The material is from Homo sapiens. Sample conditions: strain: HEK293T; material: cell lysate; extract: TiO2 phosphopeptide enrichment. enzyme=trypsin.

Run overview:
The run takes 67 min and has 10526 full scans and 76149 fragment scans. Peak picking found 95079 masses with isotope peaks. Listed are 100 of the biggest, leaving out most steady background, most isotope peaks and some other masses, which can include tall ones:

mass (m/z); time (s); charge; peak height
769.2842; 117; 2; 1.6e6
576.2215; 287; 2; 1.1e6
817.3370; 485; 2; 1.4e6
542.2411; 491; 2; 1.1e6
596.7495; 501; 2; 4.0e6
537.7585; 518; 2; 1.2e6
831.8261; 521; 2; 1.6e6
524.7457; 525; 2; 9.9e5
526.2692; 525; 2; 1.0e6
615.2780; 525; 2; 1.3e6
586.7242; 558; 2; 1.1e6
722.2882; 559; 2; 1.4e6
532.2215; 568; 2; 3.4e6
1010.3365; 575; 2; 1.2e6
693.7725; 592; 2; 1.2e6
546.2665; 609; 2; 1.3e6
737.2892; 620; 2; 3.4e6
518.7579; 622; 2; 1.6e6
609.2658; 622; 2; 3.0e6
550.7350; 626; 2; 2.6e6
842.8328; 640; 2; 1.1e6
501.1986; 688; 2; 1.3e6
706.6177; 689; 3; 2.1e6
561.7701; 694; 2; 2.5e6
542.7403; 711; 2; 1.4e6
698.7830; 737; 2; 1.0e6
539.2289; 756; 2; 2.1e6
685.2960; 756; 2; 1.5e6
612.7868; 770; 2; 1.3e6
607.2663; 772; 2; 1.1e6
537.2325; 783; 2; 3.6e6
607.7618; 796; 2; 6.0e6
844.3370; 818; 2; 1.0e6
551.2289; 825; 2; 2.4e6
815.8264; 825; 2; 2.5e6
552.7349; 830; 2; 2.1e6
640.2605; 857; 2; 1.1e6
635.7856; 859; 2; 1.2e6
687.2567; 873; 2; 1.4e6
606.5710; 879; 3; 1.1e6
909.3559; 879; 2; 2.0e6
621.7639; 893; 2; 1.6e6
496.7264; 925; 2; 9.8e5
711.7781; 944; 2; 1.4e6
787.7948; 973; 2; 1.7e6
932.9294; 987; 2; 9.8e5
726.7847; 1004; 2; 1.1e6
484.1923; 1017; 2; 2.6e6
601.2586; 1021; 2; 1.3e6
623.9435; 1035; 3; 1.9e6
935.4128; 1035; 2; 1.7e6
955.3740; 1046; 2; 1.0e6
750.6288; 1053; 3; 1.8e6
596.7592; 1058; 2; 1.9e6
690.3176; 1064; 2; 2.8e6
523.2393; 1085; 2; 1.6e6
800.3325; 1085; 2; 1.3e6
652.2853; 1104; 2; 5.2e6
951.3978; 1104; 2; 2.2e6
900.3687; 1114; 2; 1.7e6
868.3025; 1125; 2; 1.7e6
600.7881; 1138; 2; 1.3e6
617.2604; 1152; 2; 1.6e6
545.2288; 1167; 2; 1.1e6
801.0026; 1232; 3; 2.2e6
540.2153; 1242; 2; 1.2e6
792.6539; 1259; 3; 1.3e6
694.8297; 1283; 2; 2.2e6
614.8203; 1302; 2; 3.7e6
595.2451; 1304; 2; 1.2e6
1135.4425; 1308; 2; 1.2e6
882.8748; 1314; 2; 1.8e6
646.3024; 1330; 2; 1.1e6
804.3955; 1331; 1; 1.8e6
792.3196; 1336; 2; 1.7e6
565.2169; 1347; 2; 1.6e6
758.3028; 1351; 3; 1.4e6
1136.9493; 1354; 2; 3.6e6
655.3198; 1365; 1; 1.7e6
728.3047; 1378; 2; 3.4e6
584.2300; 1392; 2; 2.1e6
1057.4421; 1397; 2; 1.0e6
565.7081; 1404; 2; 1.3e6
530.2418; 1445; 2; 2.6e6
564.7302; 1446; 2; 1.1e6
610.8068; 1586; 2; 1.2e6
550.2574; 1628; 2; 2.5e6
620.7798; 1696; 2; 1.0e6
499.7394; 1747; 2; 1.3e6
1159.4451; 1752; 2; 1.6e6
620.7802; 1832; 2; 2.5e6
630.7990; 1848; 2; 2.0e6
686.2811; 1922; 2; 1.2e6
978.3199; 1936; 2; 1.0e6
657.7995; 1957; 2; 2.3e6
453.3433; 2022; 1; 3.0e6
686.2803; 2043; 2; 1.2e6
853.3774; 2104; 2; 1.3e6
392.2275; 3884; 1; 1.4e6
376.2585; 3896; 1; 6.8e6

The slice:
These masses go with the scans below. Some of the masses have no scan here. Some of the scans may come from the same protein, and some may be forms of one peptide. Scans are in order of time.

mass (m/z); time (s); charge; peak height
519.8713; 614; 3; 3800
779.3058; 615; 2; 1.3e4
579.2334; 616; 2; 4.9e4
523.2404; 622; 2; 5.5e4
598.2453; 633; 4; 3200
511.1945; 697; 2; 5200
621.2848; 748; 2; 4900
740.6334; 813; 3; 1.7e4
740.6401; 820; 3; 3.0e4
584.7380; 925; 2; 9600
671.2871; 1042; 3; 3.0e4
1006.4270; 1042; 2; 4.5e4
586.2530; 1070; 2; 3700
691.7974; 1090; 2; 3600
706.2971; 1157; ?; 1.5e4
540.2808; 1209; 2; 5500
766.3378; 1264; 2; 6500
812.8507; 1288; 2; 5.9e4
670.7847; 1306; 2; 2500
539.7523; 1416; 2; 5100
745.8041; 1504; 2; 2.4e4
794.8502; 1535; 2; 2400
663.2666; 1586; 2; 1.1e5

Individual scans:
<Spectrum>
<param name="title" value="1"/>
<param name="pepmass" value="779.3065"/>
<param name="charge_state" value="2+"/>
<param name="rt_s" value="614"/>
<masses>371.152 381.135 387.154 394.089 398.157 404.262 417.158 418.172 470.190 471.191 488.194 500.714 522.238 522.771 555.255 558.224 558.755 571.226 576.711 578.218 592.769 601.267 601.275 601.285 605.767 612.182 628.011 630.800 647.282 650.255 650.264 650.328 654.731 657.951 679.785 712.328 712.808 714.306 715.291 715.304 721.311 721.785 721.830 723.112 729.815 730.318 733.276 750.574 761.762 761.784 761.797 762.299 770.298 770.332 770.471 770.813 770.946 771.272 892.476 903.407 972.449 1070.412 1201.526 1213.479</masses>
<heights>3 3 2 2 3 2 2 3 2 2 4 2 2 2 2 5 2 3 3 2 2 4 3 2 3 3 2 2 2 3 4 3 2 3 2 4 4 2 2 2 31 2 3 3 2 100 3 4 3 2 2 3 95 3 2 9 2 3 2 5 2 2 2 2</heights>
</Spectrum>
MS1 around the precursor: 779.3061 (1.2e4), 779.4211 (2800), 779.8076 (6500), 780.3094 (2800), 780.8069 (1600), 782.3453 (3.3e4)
Fragment matches: 404.262 y3, 647.282 y4, 903.407 y8, 1070.412 y9, 571.226 y10(2+), 650.264 y12(2+), 417.158 b4, 488.194 b5, 972.449 y9-H3PO4, 522.238 y10-H3PO4(2+), 1201.526 y12-H3PO4, 601.275 y12-H3PO4(2+), 470.190 b5-H2O, 730.318 p-H3PO4(2+), 770.298 p-H2O(2+)
Sequence: EESAAS[+79.9663]GGAAY[+79.9663]TKR [highly likely]
Source protein: Thyroid hormone receptor-associated protein 3 (THRAP3, Q9Y2W1)

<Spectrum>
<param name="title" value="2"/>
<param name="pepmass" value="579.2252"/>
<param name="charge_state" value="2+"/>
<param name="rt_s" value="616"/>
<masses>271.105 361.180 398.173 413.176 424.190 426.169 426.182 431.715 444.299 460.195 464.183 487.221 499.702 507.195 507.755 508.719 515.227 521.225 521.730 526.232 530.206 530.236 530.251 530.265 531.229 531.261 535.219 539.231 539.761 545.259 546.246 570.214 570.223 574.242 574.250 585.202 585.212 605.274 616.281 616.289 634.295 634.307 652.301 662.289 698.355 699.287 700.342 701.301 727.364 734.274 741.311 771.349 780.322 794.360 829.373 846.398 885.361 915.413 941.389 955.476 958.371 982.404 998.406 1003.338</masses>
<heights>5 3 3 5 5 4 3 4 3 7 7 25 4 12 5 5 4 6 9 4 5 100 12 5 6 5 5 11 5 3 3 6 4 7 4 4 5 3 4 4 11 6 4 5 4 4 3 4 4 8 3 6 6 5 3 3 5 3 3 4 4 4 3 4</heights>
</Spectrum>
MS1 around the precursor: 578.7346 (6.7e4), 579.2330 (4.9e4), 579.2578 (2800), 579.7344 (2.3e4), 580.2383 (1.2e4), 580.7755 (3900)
Fragment matches: 361.180 y3, 585.202 y5, 507.195 y9(2+), 426.169 b5, 487.221 y5-H3PO4, 634.295 y6-H3PO4, 771.349 y7-H3PO4, 915.413 y9-H3PO4, 271.105 b4-H2O, 699.287 b8-H3PO4, 885.361 b10-H3PO4, 530.236 p-H3PO4(2+), 570.214 p-H2O(2+)
Sequence: SGSGHFGS[+79.9663]GER [almost certain]
Source protein: Homeobox protein Hox-A5 (HOXA5, P20719)

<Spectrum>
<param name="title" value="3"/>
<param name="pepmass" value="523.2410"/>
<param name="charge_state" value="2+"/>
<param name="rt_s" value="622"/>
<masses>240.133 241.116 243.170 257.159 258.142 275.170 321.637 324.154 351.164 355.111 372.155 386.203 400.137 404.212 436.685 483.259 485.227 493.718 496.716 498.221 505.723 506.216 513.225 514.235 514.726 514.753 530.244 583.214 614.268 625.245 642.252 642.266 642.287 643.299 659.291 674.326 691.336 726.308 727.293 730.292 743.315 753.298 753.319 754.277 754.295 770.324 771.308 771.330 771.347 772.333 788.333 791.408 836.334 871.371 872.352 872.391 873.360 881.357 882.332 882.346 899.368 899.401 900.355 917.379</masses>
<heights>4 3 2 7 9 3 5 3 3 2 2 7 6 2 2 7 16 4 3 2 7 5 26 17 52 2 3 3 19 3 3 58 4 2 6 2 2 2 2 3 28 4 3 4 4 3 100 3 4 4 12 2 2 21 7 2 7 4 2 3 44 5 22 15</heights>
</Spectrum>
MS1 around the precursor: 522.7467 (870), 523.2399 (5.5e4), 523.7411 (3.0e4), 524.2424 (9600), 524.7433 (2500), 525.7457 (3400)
Fragment matches: 275.170 y2, 404.212 y3, 400.137 b2, 513.225 b3, 642.266 b4, 321.637 b4(2+), 771.308 b5, 899.368 b6, 257.159 y2-H2O, 258.142 y2-NH3, 386.203 y3-H2O, 871.371 y6-H2O, 872.352 y6-NH3, 625.245 b4-NH3, 753.298 b5-H2O, 754.277 b5-NH3, 881.357 b6-H2O, 882.346 b6-NH3, 485.227 a3, 614.268 a4, 743.315 a5, 514.235 p-H2O(2+), 514.726 p-NH3(2+), 873.360 y6-NH3 13C
Sequence: RY[+79.9663]LEEQK [more likely than not]
Source protein: Thyroid hormone receptor-associated protein 3 (THRAP3, Q9Y2W1), if the peptide is right

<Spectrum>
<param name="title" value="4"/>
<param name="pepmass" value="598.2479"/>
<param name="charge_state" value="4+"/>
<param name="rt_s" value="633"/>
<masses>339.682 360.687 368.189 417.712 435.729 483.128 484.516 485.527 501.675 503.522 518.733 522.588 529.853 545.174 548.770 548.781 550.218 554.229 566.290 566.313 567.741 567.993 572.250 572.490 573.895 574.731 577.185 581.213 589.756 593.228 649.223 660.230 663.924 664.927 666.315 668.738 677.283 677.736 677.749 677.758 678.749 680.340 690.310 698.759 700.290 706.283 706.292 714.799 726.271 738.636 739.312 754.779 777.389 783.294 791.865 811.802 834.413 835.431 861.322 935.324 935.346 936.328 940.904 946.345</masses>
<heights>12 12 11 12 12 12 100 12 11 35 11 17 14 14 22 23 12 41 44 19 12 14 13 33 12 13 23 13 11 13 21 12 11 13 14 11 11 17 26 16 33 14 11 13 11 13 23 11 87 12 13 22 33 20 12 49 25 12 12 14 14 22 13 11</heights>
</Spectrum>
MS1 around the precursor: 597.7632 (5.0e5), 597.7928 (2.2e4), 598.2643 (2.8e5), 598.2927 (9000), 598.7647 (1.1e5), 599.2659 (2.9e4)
Fragment matches: 360.687 y6(2+), 834.413 y7, 417.712 y7(2+), 714.799 y12(2+), 706.292 y12-NH3(2+)
Sequence: C[+57.0215]AAGATNVC[+57.0215]GPGT[+79.9663]C[+57.0215]VNLPDGYR [less likely]; or C[+57.0215]AAGAT[+79.9663]NVC[+57.0215]GPGTC[+57.0215]VNLPDGYR [less likely]; or C[+57.0215]AAGATNVC[+57.0215]GPGTC[+57.0215]VNLPDGY[+79.9663]R [less likely]
Source protein: Latent-transforming growth factor beta-binding protein 2 (LTBP2, Q14767), if the peptide is right

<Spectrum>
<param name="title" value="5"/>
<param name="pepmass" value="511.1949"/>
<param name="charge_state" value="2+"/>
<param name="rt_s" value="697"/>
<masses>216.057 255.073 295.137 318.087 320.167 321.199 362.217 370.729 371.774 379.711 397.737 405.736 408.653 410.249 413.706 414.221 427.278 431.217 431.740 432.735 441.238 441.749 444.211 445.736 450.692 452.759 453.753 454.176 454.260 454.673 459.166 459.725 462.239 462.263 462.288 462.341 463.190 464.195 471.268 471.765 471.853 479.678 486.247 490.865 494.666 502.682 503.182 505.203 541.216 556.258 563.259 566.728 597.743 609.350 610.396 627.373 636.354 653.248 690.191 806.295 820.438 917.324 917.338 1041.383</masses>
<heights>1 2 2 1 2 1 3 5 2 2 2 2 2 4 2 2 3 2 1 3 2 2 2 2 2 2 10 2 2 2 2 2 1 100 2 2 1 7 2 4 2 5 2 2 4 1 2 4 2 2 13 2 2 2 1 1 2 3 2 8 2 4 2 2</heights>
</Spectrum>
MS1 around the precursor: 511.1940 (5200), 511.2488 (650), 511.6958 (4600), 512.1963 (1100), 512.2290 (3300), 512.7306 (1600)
Fragment matches: 464.195 y3, 563.259 y4, 806.295 y5, 454.176 y6(2+), 502.682 p-NH3(2+), 503.182 p-NH3(2+) 13C
Sequence: NTY[+79.9663]VC[+57.0215]ER [highly likely]
Source protein: Serine/threonine-protein kinase MARK1 (MARK1, Q9P0L2)

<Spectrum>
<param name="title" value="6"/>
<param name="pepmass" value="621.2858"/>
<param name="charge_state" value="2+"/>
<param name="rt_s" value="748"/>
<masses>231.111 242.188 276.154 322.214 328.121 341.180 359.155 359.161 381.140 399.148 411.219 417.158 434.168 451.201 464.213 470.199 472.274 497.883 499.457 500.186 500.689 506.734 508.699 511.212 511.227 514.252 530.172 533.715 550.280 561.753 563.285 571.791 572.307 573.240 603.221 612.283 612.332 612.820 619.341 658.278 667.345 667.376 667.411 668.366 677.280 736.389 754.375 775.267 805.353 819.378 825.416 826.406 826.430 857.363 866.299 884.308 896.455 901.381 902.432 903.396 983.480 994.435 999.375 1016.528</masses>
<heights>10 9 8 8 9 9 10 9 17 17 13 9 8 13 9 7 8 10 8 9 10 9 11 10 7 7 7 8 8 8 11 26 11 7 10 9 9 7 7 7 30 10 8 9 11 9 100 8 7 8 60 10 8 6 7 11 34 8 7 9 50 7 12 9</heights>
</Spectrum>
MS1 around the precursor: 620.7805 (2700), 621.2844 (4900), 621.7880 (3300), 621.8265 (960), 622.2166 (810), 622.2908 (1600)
Fragment matches: 411.219 y3, 667.345 y7, 754.375 y8, 825.416 y9, 896.455 y10, 983.480 y11, 417.158 b4, 399.148 b4-H2O, 612.283 p-H2O(2+), 359.155 internal ESAA
Sequence: EESAASGGAAYTK [almost certain]
Source protein: Thyroid hormone receptor-associated protein 3 (THRAP3, Q9Y2W1)

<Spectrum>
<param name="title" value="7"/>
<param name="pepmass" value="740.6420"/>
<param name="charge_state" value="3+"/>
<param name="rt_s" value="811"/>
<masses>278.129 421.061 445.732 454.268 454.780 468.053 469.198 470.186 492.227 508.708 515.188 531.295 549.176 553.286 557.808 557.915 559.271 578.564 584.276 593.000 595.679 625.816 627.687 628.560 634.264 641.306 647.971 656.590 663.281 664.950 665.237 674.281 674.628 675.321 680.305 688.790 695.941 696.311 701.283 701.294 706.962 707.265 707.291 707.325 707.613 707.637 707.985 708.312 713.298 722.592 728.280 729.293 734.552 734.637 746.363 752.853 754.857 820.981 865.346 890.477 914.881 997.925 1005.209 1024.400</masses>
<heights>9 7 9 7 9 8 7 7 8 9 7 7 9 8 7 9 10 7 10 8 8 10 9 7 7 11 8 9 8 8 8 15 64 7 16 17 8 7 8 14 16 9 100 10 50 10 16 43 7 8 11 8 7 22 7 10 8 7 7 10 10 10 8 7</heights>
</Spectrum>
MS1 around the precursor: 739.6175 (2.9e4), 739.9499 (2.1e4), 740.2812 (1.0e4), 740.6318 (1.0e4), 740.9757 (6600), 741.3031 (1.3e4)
Fragment matches: 688.790 y13(2+), 492.227 b4, 746.363 b7-H3PO4, 707.985 p-H3PO4(3+), 734.637 p-H2O(3+)
Sequence: KS[+79.9663]PVGKS[+79.9663]PPSTGSTY[+79.9663]GSSQK [less likely]; or KS[+79.9663]PVGKS[+79.9663]PPSTGS[+79.9663]TYGSSQK [less likely]
Source protein: Thyroid hormone receptor-associated protein 3 (THRAP3, Q9Y2W1), if the peptide is right

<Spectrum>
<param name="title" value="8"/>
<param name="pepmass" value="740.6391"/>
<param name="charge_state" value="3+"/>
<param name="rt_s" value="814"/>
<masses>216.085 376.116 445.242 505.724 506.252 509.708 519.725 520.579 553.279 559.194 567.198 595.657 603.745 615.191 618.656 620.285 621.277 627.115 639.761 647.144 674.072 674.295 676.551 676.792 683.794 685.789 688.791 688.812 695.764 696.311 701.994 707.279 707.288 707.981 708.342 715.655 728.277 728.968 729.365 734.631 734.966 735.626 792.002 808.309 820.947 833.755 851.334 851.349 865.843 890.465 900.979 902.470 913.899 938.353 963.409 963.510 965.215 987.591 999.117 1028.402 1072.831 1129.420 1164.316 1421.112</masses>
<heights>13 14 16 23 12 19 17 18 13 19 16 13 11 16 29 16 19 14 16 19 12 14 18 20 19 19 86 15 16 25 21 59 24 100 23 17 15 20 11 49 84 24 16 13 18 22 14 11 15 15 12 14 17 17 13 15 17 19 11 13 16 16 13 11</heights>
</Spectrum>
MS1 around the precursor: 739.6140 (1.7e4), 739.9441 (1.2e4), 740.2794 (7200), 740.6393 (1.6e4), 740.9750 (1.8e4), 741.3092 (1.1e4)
Fragment matches: nothing assigned
Sequence: not identified

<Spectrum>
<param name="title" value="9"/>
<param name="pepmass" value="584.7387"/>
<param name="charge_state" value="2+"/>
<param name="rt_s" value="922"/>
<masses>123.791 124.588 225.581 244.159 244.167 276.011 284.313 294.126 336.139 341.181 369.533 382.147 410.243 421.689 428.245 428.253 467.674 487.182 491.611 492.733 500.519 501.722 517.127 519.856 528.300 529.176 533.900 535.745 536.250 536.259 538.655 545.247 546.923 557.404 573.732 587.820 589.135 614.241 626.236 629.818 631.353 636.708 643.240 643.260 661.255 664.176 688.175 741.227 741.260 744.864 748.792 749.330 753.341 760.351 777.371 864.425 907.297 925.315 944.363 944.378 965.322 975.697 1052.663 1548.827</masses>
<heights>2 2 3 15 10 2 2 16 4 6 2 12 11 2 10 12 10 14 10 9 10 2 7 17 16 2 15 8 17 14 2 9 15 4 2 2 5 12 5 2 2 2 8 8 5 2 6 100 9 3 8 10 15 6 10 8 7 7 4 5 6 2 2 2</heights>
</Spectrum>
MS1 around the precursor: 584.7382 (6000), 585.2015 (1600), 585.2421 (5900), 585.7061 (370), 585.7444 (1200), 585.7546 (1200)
Fragment matches: 244.167 y2, 428.253 y4, 741.227 b6, 925.315 b8, 410.243 y4-H2O, 760.351 y7-NH3, 492.733 y9-NH3(2+), 907.297 b8-H2O
Sequence: S[+79.9663]HSFSDPSPK [more likely than not]; or SHS[+79.9663]FSDPSPK [less likely]
Source protein: Isoform 3 of Mitogen-activated protein kinase kinase kinase kinase 4 (MAP4K4, O95819-3) (or a close relative)

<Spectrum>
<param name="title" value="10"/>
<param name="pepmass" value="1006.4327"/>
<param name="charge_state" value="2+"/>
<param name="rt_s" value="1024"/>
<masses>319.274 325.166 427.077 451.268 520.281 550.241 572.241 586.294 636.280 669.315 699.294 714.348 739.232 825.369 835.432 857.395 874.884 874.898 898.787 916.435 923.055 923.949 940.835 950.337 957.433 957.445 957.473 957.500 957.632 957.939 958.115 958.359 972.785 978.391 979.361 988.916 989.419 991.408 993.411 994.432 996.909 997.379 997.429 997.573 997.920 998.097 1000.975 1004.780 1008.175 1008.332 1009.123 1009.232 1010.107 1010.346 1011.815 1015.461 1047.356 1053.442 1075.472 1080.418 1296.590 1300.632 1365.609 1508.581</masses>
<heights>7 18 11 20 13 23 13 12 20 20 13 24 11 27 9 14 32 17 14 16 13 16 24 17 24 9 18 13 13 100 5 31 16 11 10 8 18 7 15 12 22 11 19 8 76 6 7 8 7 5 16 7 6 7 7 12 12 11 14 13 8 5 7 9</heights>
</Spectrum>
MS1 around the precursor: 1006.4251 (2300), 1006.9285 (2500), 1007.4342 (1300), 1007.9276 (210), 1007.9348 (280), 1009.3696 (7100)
Fragment matches: 669.315 y6, 857.395 y8, 1015.461 y10, 1296.590 y13, 997.379 b9, 1365.609 y14-H3PO4, 979.361 b9-H2O, 1080.418 b10-H2O, 957.433 p-H3PO4(2+)
Sequence: S[+79.9663]PVGKS[+79.9663]PPSTGSTYGSSQK [highly likely]
Source protein: Thyroid hormone receptor-associated protein 3 (THRAP3, Q9Y2W1)

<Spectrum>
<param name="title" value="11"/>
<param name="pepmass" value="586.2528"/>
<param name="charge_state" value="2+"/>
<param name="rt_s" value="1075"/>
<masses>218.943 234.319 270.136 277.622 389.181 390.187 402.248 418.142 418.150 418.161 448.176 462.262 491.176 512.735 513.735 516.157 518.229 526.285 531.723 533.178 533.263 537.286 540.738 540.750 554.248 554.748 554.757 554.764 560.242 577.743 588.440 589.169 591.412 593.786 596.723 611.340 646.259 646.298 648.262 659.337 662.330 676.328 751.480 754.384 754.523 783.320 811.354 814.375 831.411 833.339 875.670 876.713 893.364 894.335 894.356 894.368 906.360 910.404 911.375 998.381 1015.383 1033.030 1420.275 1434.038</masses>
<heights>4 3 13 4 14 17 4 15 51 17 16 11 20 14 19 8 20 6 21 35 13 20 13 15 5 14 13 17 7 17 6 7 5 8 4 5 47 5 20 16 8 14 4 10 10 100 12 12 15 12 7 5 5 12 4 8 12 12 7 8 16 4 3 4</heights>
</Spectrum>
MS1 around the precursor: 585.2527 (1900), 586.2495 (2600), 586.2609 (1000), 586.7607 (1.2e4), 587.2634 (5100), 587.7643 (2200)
Fragment matches: 418.150 y2, 533.178 y3, 646.259 y4, 783.320 y5, 911.375 y6, 512.735 y7(2+), 389.181 b3, 893.364 y6-H2O, 894.356 y6-NH3, 577.743 p-NH3(2+)
Sequence: M[+15.9949]LQHIDY[+79.9663]R [almost certain]
Source protein: Small nuclear ribonucleoprotein-associated proteins B and B' (SNRPB, P14678) (or a close relative)

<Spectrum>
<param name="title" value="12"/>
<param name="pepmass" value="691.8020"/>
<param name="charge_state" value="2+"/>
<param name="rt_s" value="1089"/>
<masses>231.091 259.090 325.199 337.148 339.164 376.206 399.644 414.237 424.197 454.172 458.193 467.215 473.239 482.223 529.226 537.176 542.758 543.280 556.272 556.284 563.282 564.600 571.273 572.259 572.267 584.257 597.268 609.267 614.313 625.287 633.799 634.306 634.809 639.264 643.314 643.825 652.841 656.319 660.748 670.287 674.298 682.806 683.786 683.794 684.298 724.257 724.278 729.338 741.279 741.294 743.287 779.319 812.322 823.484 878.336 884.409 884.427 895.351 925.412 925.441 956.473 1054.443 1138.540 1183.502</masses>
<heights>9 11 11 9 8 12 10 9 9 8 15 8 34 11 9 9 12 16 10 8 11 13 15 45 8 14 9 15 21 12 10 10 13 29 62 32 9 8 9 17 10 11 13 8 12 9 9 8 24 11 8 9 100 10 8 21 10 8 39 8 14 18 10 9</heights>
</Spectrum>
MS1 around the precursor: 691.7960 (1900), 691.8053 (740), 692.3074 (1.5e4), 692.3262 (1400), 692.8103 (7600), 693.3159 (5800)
Fragment matches: 473.239 y4, 741.279 y6, 812.322 y7, 925.412 y8, 1054.443 y9, 1183.502 y10, 458.193 b5, 571.273 b6, 729.338 b8, 556.272 y5-H3PO4, 643.314 y6-H3PO4, 724.257 y6-NH3, 956.473 y9-H3PO4, 543.280 a6
Sequence: GAAEELAST[+79.9663]PNDK [highly likely]
Source protein: Protein FAM117A (FAM117A, Q9C073)

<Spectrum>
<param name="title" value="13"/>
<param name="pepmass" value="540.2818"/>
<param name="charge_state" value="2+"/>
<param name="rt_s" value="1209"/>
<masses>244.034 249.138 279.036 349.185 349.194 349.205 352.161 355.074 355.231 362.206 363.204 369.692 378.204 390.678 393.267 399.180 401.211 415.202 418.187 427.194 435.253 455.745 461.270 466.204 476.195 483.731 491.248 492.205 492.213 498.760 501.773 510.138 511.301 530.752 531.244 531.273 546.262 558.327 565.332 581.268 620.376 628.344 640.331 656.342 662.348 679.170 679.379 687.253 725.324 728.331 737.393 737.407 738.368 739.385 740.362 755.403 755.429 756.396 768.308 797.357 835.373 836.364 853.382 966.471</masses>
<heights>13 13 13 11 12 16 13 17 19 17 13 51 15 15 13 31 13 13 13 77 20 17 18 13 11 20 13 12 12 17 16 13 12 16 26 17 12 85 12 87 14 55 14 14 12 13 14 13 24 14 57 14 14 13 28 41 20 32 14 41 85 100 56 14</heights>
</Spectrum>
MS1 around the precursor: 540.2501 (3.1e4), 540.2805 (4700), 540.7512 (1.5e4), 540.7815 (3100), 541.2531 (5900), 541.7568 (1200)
Fragment matches: 362.206 y3, 461.270 y4, 558.327 y5, 725.324 y6, 853.382 y7, 427.194 y7(2+), 966.471 y8, 483.731 y8(2+), 355.231 b3, 755.403 y7-H3PO4, 835.373 y7-H2O, 836.364 y7-NH3, 378.204 y7-H3PO4(2+), 418.187 y7-H2O(2+), 620.376 b6-H3PO4, 531.273 p-H2O(2+)
Sequence: LIQS[+79.9663]PVTNK [almost certain]
Source protein: Glucosaminyl-phosphatidylinositol-acyltransferase PIGW (PIGW, Q7Z7B1)

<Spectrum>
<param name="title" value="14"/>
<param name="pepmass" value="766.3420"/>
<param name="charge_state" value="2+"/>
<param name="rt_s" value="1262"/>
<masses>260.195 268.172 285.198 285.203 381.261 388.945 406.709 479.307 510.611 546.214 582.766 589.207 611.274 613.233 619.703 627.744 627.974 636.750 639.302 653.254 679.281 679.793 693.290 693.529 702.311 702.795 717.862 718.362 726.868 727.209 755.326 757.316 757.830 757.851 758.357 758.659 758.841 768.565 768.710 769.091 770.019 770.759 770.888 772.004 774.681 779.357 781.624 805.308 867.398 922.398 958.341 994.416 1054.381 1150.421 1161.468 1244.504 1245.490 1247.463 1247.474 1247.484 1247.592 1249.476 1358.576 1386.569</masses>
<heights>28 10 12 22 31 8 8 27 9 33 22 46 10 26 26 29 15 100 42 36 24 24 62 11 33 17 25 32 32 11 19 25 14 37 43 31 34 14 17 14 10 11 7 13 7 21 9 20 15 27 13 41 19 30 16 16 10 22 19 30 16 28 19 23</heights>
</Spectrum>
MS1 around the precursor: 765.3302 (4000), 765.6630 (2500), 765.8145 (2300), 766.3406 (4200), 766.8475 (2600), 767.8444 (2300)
Fragment matches: 260.195 y2, 1150.421 y8, 1247.474 y9, 285.203 b2, 479.307 b4, 779.357 b6, 636.750 b9(2+), 693.290 b10(2+), 268.172 b2-NH3, 627.744 b9-H2O(2+), 757.830 p-NH3(2+)
Sequence: KRPPGY[+79.9663]Y[+79.9663]SYLK [more likely than not]; or KRPPGY[+79.9663]YSY[+79.9663]LK [less likely]
Source protein: Ubiquitin carboxyl-terminal hydrolase 10 (USP10, Q14694)

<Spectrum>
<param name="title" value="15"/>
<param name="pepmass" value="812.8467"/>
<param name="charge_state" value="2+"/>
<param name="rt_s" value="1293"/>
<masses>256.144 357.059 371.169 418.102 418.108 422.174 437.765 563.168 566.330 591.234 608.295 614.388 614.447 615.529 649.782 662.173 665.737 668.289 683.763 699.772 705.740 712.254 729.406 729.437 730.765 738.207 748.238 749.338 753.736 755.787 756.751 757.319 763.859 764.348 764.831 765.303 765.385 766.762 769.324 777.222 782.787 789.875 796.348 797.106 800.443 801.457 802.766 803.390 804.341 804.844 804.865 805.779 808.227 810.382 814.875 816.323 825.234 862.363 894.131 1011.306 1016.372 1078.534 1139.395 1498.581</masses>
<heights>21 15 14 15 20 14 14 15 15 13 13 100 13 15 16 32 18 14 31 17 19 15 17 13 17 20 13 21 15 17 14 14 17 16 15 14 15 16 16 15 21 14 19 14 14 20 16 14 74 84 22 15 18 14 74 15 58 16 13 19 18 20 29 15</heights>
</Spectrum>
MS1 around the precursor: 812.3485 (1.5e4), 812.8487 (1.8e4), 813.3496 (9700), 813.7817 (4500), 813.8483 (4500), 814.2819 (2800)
Fragment matches: 614.388 y5, 729.406 y6, 800.443 y7, 1078.534 y9, 769.324 y12(2+), 418.102 b3, 662.173 b5, 825.234 b6, 1011.306 b8, 1139.395 b9, 763.859 p-H3PO4(2+), 804.341 p-NH3(2+), 804.844 p-NH3(2+) 13C
Sequence: SSY[+79.9663]EDYADKPLEK [highly likely]
Source protein: Bromodomain-containing protein 9 (BRD9, Q9H8M2)

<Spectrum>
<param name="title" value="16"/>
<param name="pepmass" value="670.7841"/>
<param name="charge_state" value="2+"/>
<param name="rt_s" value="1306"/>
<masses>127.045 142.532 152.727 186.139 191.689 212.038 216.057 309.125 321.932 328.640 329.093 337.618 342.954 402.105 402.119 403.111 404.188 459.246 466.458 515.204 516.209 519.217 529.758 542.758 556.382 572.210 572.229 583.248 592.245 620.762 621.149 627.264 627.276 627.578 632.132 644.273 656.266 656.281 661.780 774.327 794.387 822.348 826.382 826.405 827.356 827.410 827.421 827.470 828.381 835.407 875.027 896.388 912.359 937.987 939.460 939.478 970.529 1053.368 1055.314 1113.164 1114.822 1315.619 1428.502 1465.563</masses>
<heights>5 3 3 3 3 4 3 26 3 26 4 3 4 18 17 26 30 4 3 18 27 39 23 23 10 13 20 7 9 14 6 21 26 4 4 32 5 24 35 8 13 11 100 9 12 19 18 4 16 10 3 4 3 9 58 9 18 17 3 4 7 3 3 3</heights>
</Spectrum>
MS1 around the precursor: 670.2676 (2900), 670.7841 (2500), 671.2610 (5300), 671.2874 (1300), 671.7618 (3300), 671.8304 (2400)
Fragment matches: 404.188 y3, 519.217 y4, 656.281 y5, 328.640 y5(2+), 826.382 y7, 939.460 y8, 627.264 y10(2+), 402.105 b3, 572.210 b5, 822.348 b7, 583.248 y9-NH3(2+), 661.780 p-H2O(2+)
Sequence: SAY[+79.9663]LGLHDNDR [highly likely]; or S[+79.9663]AYLGLHDNDR [less likely]
Source protein: Putative RNA-binding protein Luc7-like 2 (LUC7L2, Q9Y383) (or a close relative)

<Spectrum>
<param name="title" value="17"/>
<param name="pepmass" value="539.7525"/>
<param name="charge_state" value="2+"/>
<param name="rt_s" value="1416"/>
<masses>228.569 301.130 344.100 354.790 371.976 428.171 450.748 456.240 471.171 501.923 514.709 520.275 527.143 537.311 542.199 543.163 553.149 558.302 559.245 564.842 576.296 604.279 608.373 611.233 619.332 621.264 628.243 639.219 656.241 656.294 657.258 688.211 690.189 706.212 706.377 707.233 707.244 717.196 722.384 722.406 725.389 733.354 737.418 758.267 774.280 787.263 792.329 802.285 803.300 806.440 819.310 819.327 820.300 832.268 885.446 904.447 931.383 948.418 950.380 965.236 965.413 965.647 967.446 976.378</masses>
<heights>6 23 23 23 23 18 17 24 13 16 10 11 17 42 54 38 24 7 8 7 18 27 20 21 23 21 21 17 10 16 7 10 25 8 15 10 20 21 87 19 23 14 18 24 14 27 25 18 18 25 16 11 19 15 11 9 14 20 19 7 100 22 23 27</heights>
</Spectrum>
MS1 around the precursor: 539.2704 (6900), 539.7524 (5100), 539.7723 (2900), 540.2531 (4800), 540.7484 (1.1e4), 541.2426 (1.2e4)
Fragment matches: 537.311 y4, 722.384 y6, 965.413 y7, 471.171 b3, 542.199 b4, 656.241 b5, 819.310 b6, 520.275 y4-NH3, 639.219 b5-NH3, 802.285 b6-NH3, 543.163 internal Y[+79.9663]NAN
Sequence: IY[+79.9663]NANYLK [almost certain]
Source protein: Protein FAM216A (FAM216A, Q8WUB2)

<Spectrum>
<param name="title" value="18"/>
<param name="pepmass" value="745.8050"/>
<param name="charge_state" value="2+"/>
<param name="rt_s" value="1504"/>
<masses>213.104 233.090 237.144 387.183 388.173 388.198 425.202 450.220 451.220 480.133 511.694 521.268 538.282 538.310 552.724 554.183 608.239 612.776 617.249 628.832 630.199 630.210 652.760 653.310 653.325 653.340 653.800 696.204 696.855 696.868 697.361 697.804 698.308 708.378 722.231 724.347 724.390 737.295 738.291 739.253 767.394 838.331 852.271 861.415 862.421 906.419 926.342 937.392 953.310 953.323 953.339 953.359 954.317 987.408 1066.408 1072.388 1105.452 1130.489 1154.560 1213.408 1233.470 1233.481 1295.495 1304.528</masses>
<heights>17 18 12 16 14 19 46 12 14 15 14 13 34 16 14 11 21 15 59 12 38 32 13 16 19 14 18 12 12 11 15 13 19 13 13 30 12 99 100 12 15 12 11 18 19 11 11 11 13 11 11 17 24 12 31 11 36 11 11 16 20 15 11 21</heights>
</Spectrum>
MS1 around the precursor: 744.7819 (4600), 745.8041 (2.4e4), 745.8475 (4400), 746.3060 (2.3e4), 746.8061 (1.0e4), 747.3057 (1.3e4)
Fragment matches: 425.202 y3, 538.282 y4, 653.310 y5, 724.347 y6, 861.415 y7, 552.724 y8(2+), 1233.481 y9, 617.249 y9(2+), 1304.528 y10, 652.760 y10(2+), 630.199 b4, 953.323 b7, 1066.408 b8, 521.268 y4-NH3, 608.239 y9-H2O(2+), 737.295 p-NH3(2+), 862.421 y7 13C
Sequence: WAEY[+79.9663]HADIYDK [almost certain]
Source protein: 14 kDa phosphohistidine phosphatase (PHPT1, Q9NRX4)

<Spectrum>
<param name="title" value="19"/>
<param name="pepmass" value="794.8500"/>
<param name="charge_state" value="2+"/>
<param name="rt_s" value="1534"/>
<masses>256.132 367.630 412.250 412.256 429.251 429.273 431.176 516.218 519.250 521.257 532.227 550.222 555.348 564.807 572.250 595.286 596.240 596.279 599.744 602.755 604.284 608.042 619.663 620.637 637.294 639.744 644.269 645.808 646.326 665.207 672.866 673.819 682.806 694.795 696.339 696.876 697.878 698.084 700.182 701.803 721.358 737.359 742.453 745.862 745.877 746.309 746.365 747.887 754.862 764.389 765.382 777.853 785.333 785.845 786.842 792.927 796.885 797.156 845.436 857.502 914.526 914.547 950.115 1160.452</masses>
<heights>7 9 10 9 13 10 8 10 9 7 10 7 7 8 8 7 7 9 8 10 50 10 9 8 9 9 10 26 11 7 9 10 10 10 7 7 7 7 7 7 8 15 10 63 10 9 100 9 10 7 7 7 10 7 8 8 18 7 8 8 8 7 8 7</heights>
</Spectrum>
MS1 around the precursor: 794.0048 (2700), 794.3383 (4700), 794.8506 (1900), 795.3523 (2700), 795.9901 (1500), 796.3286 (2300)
Fragment matches: 429.251 y4, 604.284 y10(2+), 694.795 y11(2+), 550.222 b5, 1160.452 b9, 595.286 y10-H2O(2+), 645.808 y11-H3PO4(2+), 532.227 b5-H2O, 745.862 p-H3PO4(2+), 785.845 p-H2O(2+), 746.365 p-H3PO4(2+) 13C
Sequence: SLT[+79.9663]PALC[+57.0215]RT[+79.9663]PANK [highly likely]
Source protein: Maternal embryonic leucine zipper kinase (MELK, Q14680)

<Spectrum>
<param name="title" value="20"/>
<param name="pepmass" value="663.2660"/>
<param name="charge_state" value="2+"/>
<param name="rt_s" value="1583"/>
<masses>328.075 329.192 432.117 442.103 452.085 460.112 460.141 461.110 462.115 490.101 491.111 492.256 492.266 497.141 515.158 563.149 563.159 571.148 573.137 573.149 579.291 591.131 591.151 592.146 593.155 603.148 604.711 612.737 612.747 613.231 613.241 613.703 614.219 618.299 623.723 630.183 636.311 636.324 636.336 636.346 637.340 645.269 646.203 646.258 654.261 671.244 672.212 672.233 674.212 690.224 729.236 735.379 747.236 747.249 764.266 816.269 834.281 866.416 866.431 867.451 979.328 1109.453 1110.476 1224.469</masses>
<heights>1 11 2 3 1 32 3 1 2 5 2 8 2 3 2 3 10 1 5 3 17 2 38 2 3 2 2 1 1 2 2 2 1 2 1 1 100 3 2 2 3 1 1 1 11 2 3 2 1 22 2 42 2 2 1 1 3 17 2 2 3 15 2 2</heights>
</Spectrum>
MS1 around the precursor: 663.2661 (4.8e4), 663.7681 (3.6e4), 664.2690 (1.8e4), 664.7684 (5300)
Fragment matches: 329.192 y3, 492.256 y4, 579.291 y5, 636.311 y6, 735.379 y7, 866.416 y8, 1109.453 y9, 1224.469 y10, 612.737 y10(2+), 460.112 b3, 591.151 b4, 690.224 b5, 747.236 b6, 834.281 b7, 618.299 y6-H2O, 442.103 b3-H2O, 573.137 b4-H2O, 672.212 b5-H2O, 729.236 b6-H2O, 816.269 b7-H2O, 979.328 b8-H2O, 432.117 a3, 563.159 a4, 654.261 p-H2O(2+), 490.101 internal DY[+79.9663]M, 613.241 y10(2+) 13C
Sequence: TDY[+79.9663]MVGSYGPR [almost certain]
Source protein: Rho GDP-dissociation inhibitor 1 (ARHGDIA, P52565)

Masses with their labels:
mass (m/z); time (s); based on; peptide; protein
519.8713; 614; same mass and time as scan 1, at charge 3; EESAAS[+79.9663]GGAAY[+79.9663]TKR; THRAP3
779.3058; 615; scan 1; EESAAS[+79.9663]GGAAY[+79.9663]TKR; THRAP3
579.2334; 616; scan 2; SGSGHFGS[+79.9663]GER; HOXA5
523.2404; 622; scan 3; RY[+79.9663]LEEQK (uncertain); THRAP3, if the peptide is right
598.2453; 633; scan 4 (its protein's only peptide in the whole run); C[+57.0215]AAGATNVC[+57.0215]GPGT[+79.9663]C[+57.0215]VNLPDGYR (only a guess); LTBP2, if the peptide is right (rests on one peptide)
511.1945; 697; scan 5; NTY[+79.9663]VC[+57.0215]ER; MARK1
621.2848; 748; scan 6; EESAASGGAAYTK; THRAP3
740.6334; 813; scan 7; KS[+79.9663]PVGKS[+79.9663]PPSTGSTY[+79.9663]GSSQK (only a guess); THRAP3, if the peptide is right
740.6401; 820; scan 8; unlabelled; -
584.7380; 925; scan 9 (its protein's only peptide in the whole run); S[+79.9663]HSFSDPSPK (site uncertain); MAP4K4 (or a close relative) (rests on one peptide)
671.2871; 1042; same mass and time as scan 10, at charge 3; S[+79.9663]PVGKS[+79.9663]PPSTGSTYGSSQK; THRAP3
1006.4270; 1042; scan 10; S[+79.9663]PVGKS[+79.9663]PPSTGSTYGSSQK; THRAP3
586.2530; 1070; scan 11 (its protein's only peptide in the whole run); M[+15.9949]LQHIDY[+79.9663]R; SNRPB (or a close relative) (rests on one peptide)
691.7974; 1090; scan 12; GAAEELAST[+79.9663]PNDK; FAM117A
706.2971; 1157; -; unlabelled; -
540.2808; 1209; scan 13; LIQS[+79.9663]PVTNK; PIGW
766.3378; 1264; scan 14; KRPPGY[+79.9663]Y[+79.9663]SYLK (site uncertain); USP10
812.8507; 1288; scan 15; SSY[+79.9663]EDYADKPLEK; BRD9
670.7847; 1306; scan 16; SAY[+79.9663]LGLHDNDR (site uncertain); LUC7L2 (or a close relative)
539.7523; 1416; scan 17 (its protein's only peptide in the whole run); IY[+79.9663]NANYLK; FAM216A (rests on one peptide)
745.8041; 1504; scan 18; WAEY[+79.9663]HADIYDK; PHPT1
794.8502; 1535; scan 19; SLT[+79.9663]PALC[+57.0215]RT[+79.9663]PANK; MELK
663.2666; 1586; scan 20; TDY[+79.9663]MVGSYGPR; ARHGDIA

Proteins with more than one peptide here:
- Scans 1, 6 and 10: 3 peptides of Thyroid hormone receptor-associated protein 3 (THRAP3, Q9Y2W1). These scans cover residues 315-347 of its 955 residues. Scans 3 and 7 may belong here too.